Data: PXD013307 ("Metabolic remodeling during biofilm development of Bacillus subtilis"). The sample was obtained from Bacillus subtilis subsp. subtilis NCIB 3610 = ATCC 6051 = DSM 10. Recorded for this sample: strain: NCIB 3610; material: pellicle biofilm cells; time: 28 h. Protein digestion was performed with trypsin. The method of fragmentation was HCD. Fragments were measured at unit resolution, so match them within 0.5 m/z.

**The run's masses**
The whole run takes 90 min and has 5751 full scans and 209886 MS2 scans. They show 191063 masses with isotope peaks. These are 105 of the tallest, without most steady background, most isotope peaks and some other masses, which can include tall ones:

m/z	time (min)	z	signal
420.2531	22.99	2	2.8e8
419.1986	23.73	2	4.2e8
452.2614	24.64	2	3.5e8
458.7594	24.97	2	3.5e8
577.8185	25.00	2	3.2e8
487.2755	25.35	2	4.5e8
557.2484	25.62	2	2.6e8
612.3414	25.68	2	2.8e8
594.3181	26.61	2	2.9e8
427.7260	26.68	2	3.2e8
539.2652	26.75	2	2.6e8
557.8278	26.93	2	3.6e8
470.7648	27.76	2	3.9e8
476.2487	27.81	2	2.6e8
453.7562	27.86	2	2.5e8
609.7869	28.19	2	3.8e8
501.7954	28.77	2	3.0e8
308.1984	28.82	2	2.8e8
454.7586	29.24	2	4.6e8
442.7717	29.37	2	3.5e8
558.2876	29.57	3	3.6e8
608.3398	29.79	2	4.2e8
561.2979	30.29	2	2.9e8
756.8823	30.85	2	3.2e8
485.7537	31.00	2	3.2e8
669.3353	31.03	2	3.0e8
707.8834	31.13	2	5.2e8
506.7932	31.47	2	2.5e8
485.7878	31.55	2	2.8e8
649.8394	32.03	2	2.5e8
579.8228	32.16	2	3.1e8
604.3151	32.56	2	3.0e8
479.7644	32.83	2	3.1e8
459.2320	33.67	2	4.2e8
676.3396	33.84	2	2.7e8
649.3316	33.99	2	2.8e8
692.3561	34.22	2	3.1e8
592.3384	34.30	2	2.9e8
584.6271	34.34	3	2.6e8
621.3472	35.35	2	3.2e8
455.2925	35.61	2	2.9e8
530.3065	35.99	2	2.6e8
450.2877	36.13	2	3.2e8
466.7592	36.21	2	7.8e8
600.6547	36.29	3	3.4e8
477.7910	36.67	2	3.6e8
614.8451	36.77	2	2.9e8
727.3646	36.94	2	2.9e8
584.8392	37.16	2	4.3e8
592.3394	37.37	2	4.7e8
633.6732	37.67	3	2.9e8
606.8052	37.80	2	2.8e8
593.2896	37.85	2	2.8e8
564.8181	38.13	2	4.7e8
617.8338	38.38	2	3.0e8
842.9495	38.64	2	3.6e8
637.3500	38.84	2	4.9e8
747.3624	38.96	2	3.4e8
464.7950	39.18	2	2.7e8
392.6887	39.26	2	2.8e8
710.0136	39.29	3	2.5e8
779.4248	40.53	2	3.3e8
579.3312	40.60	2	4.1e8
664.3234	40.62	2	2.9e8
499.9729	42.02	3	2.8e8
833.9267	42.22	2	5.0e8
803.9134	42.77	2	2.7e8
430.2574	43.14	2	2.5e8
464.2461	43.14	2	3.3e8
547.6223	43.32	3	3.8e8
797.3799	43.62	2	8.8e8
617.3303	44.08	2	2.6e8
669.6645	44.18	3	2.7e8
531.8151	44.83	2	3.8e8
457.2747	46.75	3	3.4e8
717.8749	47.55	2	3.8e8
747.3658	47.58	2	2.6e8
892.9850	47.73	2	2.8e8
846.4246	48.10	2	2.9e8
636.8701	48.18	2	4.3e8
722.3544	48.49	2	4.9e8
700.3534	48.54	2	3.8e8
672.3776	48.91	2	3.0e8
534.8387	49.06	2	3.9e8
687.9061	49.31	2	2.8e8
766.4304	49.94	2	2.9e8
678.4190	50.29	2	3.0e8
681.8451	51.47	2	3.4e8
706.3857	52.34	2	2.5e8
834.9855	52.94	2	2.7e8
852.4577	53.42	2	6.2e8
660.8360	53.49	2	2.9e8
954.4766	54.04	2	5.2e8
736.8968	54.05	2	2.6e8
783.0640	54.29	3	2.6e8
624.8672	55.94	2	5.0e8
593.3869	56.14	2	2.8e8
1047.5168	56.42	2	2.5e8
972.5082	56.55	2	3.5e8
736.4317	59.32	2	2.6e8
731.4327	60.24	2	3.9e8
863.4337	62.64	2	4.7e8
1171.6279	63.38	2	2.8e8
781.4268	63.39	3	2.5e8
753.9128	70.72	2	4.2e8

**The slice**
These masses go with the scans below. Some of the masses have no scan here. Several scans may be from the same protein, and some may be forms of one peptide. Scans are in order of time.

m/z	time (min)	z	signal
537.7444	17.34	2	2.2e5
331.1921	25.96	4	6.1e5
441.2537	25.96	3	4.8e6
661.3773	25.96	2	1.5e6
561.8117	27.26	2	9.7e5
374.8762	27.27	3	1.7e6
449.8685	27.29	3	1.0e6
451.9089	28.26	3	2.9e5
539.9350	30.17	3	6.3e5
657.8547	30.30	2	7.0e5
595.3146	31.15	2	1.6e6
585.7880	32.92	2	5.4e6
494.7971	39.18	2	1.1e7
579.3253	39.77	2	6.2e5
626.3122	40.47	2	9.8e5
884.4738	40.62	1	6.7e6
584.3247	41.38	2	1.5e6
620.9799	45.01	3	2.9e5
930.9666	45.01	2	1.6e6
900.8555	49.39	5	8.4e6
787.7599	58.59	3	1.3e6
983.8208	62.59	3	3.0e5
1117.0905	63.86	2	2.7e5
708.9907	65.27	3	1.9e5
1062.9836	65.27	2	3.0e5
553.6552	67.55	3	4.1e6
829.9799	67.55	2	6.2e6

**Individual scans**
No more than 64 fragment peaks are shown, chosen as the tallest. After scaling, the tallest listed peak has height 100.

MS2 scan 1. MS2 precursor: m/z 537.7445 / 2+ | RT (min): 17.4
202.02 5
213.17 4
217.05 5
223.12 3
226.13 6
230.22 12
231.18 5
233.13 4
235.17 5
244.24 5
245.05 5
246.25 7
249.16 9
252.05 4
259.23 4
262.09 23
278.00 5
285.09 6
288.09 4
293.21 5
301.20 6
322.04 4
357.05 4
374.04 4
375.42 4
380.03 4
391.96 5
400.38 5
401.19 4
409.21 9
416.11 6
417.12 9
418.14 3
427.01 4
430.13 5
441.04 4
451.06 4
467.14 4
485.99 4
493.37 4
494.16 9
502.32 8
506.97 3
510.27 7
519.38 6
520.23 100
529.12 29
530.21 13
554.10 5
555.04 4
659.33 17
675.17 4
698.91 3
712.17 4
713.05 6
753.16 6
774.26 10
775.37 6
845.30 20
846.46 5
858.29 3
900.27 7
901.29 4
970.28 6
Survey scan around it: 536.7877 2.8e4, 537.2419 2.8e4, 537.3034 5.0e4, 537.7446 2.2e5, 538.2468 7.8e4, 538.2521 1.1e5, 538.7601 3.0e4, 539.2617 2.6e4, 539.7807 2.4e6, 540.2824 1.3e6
Explained peaks: {"288.09": "y2+", "659.33": "y5+", "774.26": "y6+", "845.30": "y7+", "230.22": "b2+", "301.20": "b3+", "900.27": "b8+", "202.02": "a2+", "775.37": "y6+ iso1", "846.46": "y7+ iso1", "901.29": "b8+ iso1"}
Likeliest peptide: NDADENQLR
How sure: 99%

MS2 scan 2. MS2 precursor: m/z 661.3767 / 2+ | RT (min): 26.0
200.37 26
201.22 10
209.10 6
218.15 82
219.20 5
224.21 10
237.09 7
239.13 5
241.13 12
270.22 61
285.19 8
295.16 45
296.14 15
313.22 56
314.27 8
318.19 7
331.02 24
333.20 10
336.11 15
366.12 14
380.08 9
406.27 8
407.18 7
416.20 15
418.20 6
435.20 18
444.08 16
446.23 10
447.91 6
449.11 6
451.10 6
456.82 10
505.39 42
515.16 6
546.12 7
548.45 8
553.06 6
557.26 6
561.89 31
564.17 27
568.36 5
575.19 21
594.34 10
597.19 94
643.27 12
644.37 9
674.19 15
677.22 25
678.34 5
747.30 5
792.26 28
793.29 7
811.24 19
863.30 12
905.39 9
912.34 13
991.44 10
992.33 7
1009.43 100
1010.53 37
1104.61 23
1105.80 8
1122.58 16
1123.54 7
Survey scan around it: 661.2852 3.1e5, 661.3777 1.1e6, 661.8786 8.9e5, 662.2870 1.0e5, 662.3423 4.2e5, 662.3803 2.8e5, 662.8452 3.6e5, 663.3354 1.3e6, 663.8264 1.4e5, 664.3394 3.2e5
Explained peaks: {"218.15": "y2+", "333.20": "y3+", "446.23": "y4+", "575.19": "y5+", "674.19": "y6+", "811.24": "y7+", "406.27": "y7++", "912.34": "y8+", "456.82": "y8++", "1009.43": "y9+", "505.39": "y9++", "1122.58": "y10+", "561.89": "y10++", "313.22": "b3+", "747.30": "b7+", "1104.61": "b10+", "557.26": "y5-H2O+", "991.44": "y9-H2O+", "295.16": "b3-H2O+", "285.19": "a3+", "992.33": "y9-H2O+ iso1", "1010.53": "y9+ iso1", "1105.80": "b10+ iso1", "1123.54": "y10+ iso1"}
Likeliest peptide: AKLPTHVEIDAK
How sure: 99%

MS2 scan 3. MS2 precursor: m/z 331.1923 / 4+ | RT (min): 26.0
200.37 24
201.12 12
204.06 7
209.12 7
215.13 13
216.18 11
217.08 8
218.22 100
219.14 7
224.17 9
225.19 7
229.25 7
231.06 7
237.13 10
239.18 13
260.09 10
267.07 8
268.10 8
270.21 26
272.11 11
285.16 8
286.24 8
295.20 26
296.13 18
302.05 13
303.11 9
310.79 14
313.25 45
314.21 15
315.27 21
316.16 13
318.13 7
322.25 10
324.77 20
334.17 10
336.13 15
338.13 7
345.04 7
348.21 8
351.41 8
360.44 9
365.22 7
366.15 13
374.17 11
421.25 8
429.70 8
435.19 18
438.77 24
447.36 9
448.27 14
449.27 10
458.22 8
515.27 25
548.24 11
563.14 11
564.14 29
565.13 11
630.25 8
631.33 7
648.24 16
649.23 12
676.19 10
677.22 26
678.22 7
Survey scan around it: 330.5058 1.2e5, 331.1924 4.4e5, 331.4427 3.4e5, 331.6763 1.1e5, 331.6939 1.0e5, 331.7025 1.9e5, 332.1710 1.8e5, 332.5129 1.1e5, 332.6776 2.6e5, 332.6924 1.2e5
Explained peaks: {"218.22": "y2+", "313.25": "b3+", "438.77": "b8++"}
Likeliest peptide: AKLPTHVEIDAK
How sure: 99%

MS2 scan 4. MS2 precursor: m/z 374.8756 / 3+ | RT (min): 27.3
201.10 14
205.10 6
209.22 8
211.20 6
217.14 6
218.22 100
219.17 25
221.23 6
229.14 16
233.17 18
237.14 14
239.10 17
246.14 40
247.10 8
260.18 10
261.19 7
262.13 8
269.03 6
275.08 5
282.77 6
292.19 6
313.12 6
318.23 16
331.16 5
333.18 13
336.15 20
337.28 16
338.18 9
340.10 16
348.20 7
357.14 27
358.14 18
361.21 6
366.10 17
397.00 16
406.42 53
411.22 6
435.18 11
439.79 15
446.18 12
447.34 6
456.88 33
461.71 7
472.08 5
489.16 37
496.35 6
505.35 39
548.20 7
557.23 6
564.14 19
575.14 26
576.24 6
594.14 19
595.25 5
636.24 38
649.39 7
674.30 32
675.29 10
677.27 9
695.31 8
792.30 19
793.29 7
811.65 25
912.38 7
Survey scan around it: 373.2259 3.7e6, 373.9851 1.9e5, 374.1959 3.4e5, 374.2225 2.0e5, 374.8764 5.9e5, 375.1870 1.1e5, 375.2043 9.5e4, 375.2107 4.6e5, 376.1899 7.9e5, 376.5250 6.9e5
Compared with scan 2, the neutral mass is about 199.13 Da lighter. Shared peaks include that scan's y3+, y4+, y5+, y6+, y7++, y8+, y8++ and y9++. Shifted by that mass: scan 2's b7+ to 548.20 (b5+ here).
Explained peaks: {"218.22": "y2+", "333.18": "y3+", "446.18": "y4+", "575.14": "y5+", "674.30": "y6+", "406.42": "y7++", "912.38": "y8+", "456.88": "y8++", "505.35": "y9++", "211.20": "b2+", "548.20": "b5+", "677.27": "b6+", "489.16": "b9++", "201.10": "y2-NH3+", "576.24": "y5+ iso1", "675.29": "y6+ iso1"}
Likeliest peptide: LPTHVEIDAK
How sure: 99%

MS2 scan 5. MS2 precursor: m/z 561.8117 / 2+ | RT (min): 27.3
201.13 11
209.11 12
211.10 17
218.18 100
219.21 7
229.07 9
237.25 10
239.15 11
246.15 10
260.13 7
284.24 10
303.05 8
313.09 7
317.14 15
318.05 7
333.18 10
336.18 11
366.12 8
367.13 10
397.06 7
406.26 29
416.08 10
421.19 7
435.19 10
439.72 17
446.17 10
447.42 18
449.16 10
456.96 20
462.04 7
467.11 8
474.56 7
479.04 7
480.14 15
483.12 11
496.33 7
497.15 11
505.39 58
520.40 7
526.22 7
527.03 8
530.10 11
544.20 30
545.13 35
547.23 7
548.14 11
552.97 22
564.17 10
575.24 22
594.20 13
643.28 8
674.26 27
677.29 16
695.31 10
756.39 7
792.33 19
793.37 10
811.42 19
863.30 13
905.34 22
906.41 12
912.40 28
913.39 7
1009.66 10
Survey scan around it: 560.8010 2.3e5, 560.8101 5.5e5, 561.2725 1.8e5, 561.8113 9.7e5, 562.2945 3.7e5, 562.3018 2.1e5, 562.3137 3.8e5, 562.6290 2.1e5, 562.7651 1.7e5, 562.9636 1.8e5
Same neutral mass as scan 4, at another charge and at about the same time. Recurring here: scan 4's y2+, y3+, y4+, y5+, y6+, y7++, y8+ and y9++.
Explained peaks: {"218.18": "y2+", "333.18": "y3+", "446.17": "y4+", "575.24": "y5+", "674.26": "y6+", "811.42": "y7+", "406.26": "y7++", "912.40": "y8+", "505.39": "y9++", "211.10": "b2+", "449.16": "b4+", "548.14": "b5+", "677.29": "b6+", "905.34": "b8+", "496.33": "y9-H2O++", "284.24": "a3+", "421.19": "a4+", "552.97": "precursor-H2O++", "906.41": "b8+ iso1", "913.39": "y8+ iso1"}
Likeliest peptide: LPTHVEIDAK
How sure: 99%

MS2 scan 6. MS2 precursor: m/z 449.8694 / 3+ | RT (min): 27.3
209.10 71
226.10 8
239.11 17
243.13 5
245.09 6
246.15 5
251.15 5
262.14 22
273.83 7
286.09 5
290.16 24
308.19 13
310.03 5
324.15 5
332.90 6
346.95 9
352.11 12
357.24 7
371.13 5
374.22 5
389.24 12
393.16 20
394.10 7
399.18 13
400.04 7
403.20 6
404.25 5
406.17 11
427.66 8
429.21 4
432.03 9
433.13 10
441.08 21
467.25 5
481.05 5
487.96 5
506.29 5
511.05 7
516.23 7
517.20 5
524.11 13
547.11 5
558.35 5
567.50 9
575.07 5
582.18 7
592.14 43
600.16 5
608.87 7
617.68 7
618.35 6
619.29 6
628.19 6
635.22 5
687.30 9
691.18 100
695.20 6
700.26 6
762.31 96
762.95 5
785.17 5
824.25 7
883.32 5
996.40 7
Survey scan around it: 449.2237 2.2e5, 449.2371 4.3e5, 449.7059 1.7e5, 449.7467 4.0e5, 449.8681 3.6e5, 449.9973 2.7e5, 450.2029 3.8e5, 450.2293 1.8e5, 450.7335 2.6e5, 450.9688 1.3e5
Explained peaks: {"262.14": "y2+", "393.16": "y3+", "524.11": "y4+", "883.32": "y7+", "996.40": "y8+", "567.50": "y9++", "352.11": "b3+", "245.09": "y2-NH3+", "506.29": "y4-H2O+", "635.22": "y5-H2O+", "433.13": "y7-H2O++", "592.14": "b10-H2O++", "324.15": "a3+", "394.10": "y3+ iso1"}
Likeliest peptide: ITHLDDEMMDK
How sure: 99%

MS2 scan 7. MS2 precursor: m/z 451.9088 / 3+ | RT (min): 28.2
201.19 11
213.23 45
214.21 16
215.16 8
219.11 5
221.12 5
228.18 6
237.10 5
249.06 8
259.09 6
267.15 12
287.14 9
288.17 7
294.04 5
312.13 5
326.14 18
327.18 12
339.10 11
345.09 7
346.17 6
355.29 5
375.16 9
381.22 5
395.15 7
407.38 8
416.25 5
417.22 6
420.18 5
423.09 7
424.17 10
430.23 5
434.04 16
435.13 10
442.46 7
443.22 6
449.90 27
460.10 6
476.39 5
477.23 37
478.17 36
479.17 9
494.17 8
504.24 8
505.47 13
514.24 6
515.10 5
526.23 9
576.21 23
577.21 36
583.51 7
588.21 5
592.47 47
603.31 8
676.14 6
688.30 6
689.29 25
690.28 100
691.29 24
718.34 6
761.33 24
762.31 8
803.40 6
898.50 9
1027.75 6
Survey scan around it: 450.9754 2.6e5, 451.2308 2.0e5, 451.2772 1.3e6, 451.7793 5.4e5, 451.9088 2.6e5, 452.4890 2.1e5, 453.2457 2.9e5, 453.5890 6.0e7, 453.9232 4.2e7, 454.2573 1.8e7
Explained peaks: {"375.16": "y3+", "504.24": "y4+", "603.31": "y5+", "690.28": "y6+", "761.33": "y7+", "381.22": "y7++", "898.50": "y8+", "449.90": "y8++", "514.24": "y9++", "592.47": "y11++", "228.18": "b3+", "691.29": "y6+ iso1", "762.31": "y7+ iso1"}
Likeliest peptide: GIGVEHASVESIR
How sure: 99%

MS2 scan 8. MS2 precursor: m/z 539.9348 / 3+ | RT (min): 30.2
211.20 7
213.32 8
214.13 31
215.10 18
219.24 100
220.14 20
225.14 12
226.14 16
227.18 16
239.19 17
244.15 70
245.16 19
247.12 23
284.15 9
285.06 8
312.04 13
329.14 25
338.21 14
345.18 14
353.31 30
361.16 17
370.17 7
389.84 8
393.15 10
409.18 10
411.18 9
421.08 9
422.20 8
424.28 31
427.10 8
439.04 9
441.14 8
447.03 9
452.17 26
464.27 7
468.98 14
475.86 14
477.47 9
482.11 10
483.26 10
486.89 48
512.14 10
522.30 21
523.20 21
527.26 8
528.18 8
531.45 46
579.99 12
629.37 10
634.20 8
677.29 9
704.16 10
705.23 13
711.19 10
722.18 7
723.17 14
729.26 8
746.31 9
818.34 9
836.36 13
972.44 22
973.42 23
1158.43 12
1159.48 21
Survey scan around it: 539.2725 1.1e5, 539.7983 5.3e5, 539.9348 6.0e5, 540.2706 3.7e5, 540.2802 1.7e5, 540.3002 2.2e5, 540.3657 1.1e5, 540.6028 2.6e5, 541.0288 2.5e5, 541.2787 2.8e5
Explained peaks: {"244.15": "y2+", "345.18": "y3+", "482.11": "y4+", "746.31": "y6+", "972.44": "y8+", "486.89": "y8++", "522.30": "y9++", "1158.43": "y10+", "579.99": "y10++", "629.37": "y11++", "247.12": "b2+", "361.16": "b3+", "973.42": "b9+", "226.14": "y2-H2O+", "464.27": "y4-H2O+", "219.24": "a2+"}
Likeliest peptide: FVNVDAPETYHTPK
How sure: 99%

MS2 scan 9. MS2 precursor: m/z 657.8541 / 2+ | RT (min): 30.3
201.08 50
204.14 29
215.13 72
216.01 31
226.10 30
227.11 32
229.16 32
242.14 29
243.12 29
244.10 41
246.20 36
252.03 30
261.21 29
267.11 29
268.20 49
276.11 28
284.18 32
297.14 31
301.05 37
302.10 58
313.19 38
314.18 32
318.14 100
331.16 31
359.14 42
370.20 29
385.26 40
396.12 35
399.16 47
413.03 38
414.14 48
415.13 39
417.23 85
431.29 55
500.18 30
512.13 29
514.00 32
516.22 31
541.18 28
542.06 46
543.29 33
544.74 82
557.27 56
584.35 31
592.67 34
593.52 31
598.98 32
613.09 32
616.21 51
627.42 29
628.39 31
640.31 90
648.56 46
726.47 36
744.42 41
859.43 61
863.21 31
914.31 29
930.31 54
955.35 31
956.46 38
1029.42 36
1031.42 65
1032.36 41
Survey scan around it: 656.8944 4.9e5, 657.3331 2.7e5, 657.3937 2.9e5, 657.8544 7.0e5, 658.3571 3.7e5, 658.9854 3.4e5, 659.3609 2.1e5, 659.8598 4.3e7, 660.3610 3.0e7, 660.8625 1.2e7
Explained peaks: {"204.14": "y2+", "261.21": "y3+", "318.14": "y4+", "431.29": "y5+", "616.21": "y7+", "744.42": "y8+", "859.43": "y9+", "930.31": "y10+", "1031.42": "y11+", "516.22": "y11++", "284.18": "b3+", "385.26": "b4+", "267.11": "b3-NH3+", "1032.36": "y11+ iso1"}
Likeliest peptide: GIITADQNAIGGGK
How sure: 99%

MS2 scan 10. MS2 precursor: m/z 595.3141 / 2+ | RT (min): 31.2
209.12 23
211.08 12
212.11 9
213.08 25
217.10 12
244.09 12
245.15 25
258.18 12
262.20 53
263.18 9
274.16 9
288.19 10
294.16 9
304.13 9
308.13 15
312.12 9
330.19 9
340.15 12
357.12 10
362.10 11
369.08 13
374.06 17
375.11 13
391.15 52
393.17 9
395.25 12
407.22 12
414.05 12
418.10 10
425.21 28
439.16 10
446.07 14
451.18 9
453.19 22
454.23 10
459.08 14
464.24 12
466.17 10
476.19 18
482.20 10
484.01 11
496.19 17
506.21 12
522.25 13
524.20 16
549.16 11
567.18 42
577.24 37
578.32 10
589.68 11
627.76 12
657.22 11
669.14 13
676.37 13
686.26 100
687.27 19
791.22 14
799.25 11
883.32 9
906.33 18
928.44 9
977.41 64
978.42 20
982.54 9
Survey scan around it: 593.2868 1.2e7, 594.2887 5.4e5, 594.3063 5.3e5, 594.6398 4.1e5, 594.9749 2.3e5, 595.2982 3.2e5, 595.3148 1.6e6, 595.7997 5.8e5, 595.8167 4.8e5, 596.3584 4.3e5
Explained peaks: {"362.10": "y3+", "476.19": "y4+", "686.26": "y6+", "799.25": "y7+", "928.44": "y8+", "262.20": "b2+", "391.15": "b3+", "244.09": "b2-H2O+", "245.15": "b2-NH3+", "374.06": "b3-NH3+", "687.27": "y6+ iso1"}
Likeliest peptide: FNEIPINNTK
How sure: 99%

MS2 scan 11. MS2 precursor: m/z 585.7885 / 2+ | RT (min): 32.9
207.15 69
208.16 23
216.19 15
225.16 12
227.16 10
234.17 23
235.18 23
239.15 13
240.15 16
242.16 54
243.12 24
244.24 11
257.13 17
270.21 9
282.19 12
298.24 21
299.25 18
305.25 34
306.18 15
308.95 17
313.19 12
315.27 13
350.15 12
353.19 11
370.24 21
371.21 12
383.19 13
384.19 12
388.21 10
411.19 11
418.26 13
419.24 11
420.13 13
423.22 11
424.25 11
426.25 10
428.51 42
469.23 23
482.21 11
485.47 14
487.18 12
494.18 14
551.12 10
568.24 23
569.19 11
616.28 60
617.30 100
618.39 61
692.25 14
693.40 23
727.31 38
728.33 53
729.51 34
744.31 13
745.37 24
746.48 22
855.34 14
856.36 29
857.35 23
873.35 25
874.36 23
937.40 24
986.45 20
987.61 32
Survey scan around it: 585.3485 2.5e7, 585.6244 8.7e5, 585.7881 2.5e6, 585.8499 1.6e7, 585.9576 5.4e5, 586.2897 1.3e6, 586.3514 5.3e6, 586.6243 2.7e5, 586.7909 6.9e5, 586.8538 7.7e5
Explained peaks: {"411.19": "y3+", "482.21": "y4+", "298.24": "y5++", "692.25": "y6+", "235.18": "b2+", "350.15": "b3+", "207.15": "a2+"}
Likeliest peptide: SFDEPIAYTK
How sure: 60%

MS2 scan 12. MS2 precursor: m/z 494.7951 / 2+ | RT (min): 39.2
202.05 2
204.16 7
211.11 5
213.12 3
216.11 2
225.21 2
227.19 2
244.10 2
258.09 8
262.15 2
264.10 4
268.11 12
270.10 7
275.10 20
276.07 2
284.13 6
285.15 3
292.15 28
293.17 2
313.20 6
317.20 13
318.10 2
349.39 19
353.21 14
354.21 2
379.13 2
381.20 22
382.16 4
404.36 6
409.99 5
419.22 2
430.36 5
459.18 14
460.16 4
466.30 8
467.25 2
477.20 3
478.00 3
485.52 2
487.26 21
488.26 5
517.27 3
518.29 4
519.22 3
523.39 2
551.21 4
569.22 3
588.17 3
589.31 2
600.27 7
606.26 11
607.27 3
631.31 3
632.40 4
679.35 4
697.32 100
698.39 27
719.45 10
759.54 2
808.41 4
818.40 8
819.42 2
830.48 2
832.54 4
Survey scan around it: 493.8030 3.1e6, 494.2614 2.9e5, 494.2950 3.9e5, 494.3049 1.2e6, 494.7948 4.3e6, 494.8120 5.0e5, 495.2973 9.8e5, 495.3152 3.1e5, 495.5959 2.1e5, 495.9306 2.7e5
Explained peaks: {"204.16": "y2+", "317.20": "y3+", "430.36": "y4+", "487.26": "y5+", "697.32": "y7+", "349.39": "y7++", "292.15": "b2+", "275.10": "b2-NH3+", "264.10": "a2+", "488.26": "y5+ iso1", "698.39": "y7+ iso1"}
Likeliest peptide: YQPIGLLGK
How sure: 99%

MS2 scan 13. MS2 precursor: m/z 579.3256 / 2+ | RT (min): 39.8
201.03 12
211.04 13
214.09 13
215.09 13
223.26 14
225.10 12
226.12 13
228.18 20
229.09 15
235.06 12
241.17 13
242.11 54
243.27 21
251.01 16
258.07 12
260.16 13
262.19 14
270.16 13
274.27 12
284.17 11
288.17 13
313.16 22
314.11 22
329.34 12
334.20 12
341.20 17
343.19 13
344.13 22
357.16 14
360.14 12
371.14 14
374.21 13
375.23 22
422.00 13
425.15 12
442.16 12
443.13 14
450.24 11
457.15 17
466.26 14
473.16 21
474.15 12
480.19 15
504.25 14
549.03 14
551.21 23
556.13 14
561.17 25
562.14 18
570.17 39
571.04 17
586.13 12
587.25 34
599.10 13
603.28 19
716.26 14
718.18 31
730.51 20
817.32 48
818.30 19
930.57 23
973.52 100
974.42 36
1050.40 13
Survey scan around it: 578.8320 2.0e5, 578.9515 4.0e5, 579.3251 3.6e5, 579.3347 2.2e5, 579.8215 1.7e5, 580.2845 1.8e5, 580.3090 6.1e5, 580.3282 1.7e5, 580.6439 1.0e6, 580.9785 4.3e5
Explained peaks: {"262.19": "y2+", "375.23": "y3+", "504.25": "y4+", "603.28": "y5+", "718.18": "y6+", "817.32": "y7+", "973.52": "y9+", "242.11": "b3+", "341.20": "b4+", "357.16": "y3-H2O+", "214.09": "a3+", "313.16": "a4+", "570.17": "precursor-H2O++", "818.30": "y7+ iso1", "974.42": "y9+ iso1"}
Likeliest peptide: AIGVVDVEIDK
How sure: 99%

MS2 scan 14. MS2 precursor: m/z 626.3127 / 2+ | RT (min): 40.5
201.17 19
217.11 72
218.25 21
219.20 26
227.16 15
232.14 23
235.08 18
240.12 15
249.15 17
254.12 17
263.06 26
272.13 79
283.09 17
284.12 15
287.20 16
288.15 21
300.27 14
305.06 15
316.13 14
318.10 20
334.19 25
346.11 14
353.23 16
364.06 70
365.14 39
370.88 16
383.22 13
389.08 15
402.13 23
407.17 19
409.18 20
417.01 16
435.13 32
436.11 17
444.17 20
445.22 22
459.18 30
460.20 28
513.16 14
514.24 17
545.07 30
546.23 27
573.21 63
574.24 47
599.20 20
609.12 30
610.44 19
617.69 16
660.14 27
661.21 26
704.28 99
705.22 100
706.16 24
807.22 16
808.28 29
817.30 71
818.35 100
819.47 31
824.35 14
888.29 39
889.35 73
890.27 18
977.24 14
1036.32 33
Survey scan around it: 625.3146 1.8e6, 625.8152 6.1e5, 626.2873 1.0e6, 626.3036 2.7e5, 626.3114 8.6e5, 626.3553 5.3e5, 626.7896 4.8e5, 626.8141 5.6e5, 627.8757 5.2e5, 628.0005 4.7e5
Explained peaks: {"288.15": "y2+", "402.13": "y4+", "459.18": "y5+", "573.21": "y6+", "287.20": "y6++", "704.28": "y7+", "817.30": "y8+", "409.18": "y8++", "888.29": "y9+", "217.11": "b2+", "364.06": "b3+", "435.13": "b4+", "346.11": "b3-H2O+", "417.01": "b4-H2O+", "889.35": "b9-H2O+", "407.17": "a4+"}
Likeliest peptide: TDFALMNGGGIR
How sure: 99%

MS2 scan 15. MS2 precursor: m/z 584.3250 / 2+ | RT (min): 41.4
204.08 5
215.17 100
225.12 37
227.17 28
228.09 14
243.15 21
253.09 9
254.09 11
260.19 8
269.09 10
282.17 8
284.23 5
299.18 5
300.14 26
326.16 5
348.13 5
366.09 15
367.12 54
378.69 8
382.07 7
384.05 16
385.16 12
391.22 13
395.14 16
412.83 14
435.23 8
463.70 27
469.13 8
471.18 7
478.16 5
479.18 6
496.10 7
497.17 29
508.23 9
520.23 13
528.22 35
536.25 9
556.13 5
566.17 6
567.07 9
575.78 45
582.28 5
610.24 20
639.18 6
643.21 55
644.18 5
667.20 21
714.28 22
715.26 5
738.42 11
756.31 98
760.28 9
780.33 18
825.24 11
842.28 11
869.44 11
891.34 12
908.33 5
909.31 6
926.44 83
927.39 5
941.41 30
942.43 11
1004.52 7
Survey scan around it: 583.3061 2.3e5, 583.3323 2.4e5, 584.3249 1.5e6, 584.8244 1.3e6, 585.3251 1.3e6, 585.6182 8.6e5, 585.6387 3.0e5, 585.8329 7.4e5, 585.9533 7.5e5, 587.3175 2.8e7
Explained peaks: {"204.08": "y2+", "367.12": "y3+", "496.10": "y4+", "643.21": "y5+", "714.28": "y6+", "842.28": "y7+", "941.41": "y8+", "471.18": "y8++", "528.22": "y9++", "227.17": "b2+", "326.16": "b3+", "478.16": "y4-H2O+", "479.18": "y4-NH3+", "508.23": "b5-NH3+", "1004.52": "b9-NH3+", "644.18": "y5+ iso1", "715.26": "y6+ iso1", "942.43": "y8+ iso1"}
Likeliest peptide: LIVQAFEYGK
How sure: 99%

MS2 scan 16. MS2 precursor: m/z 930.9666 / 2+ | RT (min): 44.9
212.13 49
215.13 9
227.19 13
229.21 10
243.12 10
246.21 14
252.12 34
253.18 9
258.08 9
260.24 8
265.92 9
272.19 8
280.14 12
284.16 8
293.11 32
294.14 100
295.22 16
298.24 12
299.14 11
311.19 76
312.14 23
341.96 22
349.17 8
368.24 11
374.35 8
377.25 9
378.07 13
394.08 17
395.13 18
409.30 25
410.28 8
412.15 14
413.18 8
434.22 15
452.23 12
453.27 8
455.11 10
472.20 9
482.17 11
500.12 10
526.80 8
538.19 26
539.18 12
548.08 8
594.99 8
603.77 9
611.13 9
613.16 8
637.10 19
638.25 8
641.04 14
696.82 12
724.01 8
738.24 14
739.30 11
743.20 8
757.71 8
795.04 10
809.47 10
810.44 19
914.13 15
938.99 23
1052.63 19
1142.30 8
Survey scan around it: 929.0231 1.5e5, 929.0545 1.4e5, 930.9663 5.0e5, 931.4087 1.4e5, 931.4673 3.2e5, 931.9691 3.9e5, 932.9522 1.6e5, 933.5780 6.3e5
Explained peaks: {"246.21": "y2+", "409.30": "y3+", "738.24": "y6+", "809.47": "y7+", "212.13": "b2+", "311.19": "b3+", "412.15": "b4+", "810.44": "b8+", "1052.63": "b10+", "229.21": "y2-NH3+", "293.11": "b3-H2O+", "294.14": "b3-NH3+", "395.13": "b4-NH3+", "452.23": "b5-NH3+", "548.08": "b6-H2O+", "538.19": "y4+ or a6+", "410.28": "y3+ iso1"}
Likeliest peptide: NPVTGPEDLEATVEYVK
How sure: 99%

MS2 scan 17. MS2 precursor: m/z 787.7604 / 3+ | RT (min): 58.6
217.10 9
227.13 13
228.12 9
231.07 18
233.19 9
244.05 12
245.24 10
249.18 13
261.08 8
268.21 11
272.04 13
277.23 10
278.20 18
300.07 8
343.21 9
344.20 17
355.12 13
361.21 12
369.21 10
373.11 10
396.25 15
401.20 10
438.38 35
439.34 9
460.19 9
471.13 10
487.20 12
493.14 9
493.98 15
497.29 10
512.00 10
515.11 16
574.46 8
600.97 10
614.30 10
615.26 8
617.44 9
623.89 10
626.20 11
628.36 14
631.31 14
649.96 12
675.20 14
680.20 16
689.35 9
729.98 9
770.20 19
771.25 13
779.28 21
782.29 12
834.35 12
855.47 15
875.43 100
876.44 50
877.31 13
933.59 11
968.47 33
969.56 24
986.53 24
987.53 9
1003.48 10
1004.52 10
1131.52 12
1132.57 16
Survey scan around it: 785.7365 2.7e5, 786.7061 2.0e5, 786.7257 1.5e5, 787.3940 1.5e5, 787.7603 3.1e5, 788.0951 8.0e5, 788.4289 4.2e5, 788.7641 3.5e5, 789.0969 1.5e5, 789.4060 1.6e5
Explained peaks: {"361.21": "y3+", "460.19": "y4+", "574.46": "y5+", "631.31": "y6+", "875.43": "y8+", "438.38": "y8++", "1003.48": "y9+", "396.25": "b4+", "497.29": "b5+", "249.18": "b5++", "855.47": "b8+", "968.47": "b9+", "1131.52": "b10+", "343.21": "y3-H2O+", "344.20": "y3-NH3+", "986.53": "y9-NH3+", "614.30": "y6-NH3+ or b11-H2O++", "876.44": "y8+ iso1", "969.56": "b9+ iso1", "987.53": "y9-NH3+ iso1"}
Likeliest peptide: KGPITWGDLYNIQPFGNVLTK
How sure: 99%

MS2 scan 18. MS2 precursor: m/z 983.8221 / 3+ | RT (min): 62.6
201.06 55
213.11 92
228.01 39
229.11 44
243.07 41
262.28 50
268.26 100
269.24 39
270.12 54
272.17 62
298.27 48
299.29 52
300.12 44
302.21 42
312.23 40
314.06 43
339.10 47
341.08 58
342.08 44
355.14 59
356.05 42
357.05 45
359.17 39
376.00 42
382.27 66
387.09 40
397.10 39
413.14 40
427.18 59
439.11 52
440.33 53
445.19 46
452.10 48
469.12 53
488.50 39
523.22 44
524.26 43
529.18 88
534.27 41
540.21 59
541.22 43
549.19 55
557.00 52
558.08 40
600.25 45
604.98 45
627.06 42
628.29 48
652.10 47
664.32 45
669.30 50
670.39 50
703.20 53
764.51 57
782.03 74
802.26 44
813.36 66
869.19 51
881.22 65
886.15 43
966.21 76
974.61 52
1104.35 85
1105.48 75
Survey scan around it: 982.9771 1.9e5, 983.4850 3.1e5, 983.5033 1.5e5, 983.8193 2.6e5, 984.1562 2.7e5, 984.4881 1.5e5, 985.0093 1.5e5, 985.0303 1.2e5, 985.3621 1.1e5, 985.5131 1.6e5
Explained peaks: {"549.19": "y4+", "813.36": "y6+", "1104.35": "y9+", "243.07": "b2+", "669.30": "b6+", "869.19": "y15++ or b8+", "1105.48": "y9+ iso1"}
Likeliest peptide: EIINAQISPVFGPDYSISGFTYTWDK isolated at M+1
How sure: 90%

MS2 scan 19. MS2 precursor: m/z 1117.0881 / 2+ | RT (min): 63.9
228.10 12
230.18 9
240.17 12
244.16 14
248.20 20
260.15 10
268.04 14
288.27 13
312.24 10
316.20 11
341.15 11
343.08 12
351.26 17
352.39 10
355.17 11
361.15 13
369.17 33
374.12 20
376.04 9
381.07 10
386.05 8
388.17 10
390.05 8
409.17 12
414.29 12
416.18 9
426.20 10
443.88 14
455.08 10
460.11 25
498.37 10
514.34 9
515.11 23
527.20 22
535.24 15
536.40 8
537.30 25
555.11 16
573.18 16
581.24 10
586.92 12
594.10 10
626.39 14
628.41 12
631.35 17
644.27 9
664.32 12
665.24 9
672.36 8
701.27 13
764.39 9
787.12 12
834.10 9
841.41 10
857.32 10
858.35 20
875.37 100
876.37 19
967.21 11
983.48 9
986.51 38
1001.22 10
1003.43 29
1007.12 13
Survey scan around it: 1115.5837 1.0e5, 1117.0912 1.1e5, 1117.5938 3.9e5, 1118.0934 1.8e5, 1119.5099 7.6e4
Relative to scan 17, this peptide measures about 128.10 Da lighter. Recurring here: that scan's y3+, y4+, y6+ and y8+. Shifted by that mass: scan 17's b4+ to 268.04 (b3+ here), b5+ to 369.17 (b4+ here).
Explained peaks: {"248.20": "y2+", "361.15": "y3+", "460.11": "y4+", "631.35": "y6+", "875.37": "y8+", "983.48": "y17++", "268.04": "b3+", "369.17": "b4+", "555.11": "b5+", "858.35": "y8-NH3+", "986.51": "y9-NH3+", "240.17": "a3+", "341.15": "a4+", "527.20": "a5+", "1003.43": "b9+ or y9+", "876.37": "y8+ iso1"}
Likeliest peptide: GPITWGDLYNIQPFGNVLTK
How sure: 90%

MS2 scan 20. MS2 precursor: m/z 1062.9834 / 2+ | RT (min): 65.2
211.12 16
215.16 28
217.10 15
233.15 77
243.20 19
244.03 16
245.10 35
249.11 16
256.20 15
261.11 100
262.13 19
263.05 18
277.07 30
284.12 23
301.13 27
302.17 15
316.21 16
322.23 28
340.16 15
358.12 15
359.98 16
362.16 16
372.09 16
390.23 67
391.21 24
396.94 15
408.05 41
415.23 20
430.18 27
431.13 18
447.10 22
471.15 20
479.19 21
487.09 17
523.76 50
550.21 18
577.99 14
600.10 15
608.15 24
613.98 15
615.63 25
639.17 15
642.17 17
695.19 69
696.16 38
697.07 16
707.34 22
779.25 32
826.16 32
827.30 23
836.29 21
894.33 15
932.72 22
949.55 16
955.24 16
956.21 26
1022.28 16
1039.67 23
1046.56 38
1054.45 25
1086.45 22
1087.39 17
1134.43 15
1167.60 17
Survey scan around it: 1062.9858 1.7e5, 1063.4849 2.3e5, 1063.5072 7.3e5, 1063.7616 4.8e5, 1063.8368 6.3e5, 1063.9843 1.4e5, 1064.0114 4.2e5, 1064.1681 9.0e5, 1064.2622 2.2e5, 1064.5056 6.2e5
Explained peaks: {"322.23": "y2+", "695.19": "y5+", "826.16": "y6+", "955.24": "y7+", "1086.45": "y8+", "471.15": "b4+", "696.16": "y5+ iso1", "1087.39": "y8+ iso1"}
Likeliest peptide: GIWNENDPLMEMPFEFR
How sure: 90%

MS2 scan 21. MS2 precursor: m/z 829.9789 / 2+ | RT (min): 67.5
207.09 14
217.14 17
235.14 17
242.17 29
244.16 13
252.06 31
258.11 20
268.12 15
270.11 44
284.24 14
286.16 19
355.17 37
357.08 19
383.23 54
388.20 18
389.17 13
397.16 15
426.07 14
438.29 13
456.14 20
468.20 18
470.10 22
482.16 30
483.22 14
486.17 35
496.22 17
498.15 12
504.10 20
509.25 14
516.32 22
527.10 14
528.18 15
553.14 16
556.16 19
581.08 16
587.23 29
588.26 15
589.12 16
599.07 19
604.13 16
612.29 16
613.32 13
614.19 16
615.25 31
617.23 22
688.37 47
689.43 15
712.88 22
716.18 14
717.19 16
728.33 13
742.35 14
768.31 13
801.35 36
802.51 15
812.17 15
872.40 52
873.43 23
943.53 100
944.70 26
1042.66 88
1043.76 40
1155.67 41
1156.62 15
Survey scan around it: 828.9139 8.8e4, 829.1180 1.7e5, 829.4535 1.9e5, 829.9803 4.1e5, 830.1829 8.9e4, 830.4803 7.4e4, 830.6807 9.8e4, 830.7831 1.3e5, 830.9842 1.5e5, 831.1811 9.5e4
Explained peaks: {"388.20": "y3+", "516.32": "y4+", "587.23": "y5+", "688.37": "y6+", "801.35": "y7+", "872.40": "y8+", "943.53": "y9+", "1042.66": "y10+", "1155.67": "y11+", "712.88": "y14++", "235.14": "b2+", "504.10": "b5+", "617.23": "b6+", "716.18": "b7+", "258.11": "y2-NH3+", "498.15": "y4-H2O+", "217.14": "b2-H2O+", "486.17": "b5-H2O+", "207.09": "a2+", "589.12": "a6+", "588.26": "y5+ iso1", "689.43": "y6+ iso1", "802.51": "y7+ iso1", "873.43": "y8+ iso1", "944.70": "y9+ iso1", "1043.76": "y10+ iso1", "1156.62": "y11+ iso1"}
Likeliest peptide: FSPTAIVAAITAQIQK
How sure: 99%

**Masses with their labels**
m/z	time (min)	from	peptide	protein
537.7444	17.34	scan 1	NDADENQLR	yhcR
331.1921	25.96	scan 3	AKLPTHVEIDAK	ndoA
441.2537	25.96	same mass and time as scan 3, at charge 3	AKLPTHVEIDAK	ndoA
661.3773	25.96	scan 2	AKLPTHVEIDAK	ndoA
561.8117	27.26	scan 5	LPTHVEIDAK	ndoA
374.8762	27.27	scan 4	LPTHVEIDAK	ndoA
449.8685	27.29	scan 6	ITHLDDEMMDK	ndoA
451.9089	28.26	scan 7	GIGVEHASVESIR	rnmV
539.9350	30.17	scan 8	FVNVDAPETYHTPK	yhcR
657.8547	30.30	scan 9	GIITADQNAIGGGK	yhcR
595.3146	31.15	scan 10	FNEIPINNTK	yhcR
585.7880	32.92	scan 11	SFDEPIAYTK (uncertain)	yhcR, if the peptide is right
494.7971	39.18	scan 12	YQPIGLLGK	yhcR
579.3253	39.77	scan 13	AIGVVDVEIDK	yhcR
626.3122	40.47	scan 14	TDFALMNGGGIR	yhcR
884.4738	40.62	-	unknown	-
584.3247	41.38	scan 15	LIVQAFEYGK	yhcR
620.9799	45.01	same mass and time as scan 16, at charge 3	NPVTGPEDLEATVEYVK	yhcR
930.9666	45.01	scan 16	NPVTGPEDLEATVEYVK	yhcR
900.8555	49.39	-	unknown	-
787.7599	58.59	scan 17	KGPITWGDLYNIQPFGNVLTK	yhcR
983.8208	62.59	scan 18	EIINAQISPVFGPDYSISGFTYTWDK isolated at M+1	yhcR
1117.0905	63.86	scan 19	GPITWGDLYNIQPFGNVLTK	yhcR
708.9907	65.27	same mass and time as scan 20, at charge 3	GIWNENDPLMEMPFEFR	yhcR
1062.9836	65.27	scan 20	GIWNENDPLMEMPFEFR	yhcR
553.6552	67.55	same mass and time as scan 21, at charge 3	FSPTAIVAAITAQIQK	ndoA
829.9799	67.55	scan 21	FSPTAIVAAITAQIQK	ndoA

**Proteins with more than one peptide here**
- Scans 1, 8, 9, 10, 12, 13, 14, 15, 16, 17, 18, 19 and 20: 13 peptides of Endonuclease YhcR (yhcR, P54602). These scans cover residues 190-203, 405-427, 513-529, 837-857, 935-946, 951-971, 981-1006, 1044-1069 and 1147-1156 of its 1217 residues. Scan 11 may belong here too.
- Scans 2, 3, 4, 5, 6 and 21: 4 peptides of Endoribonuclease EndoA (ndoA, P96622). These scans cover residues 38-65 and 92-102 of its 116 residues.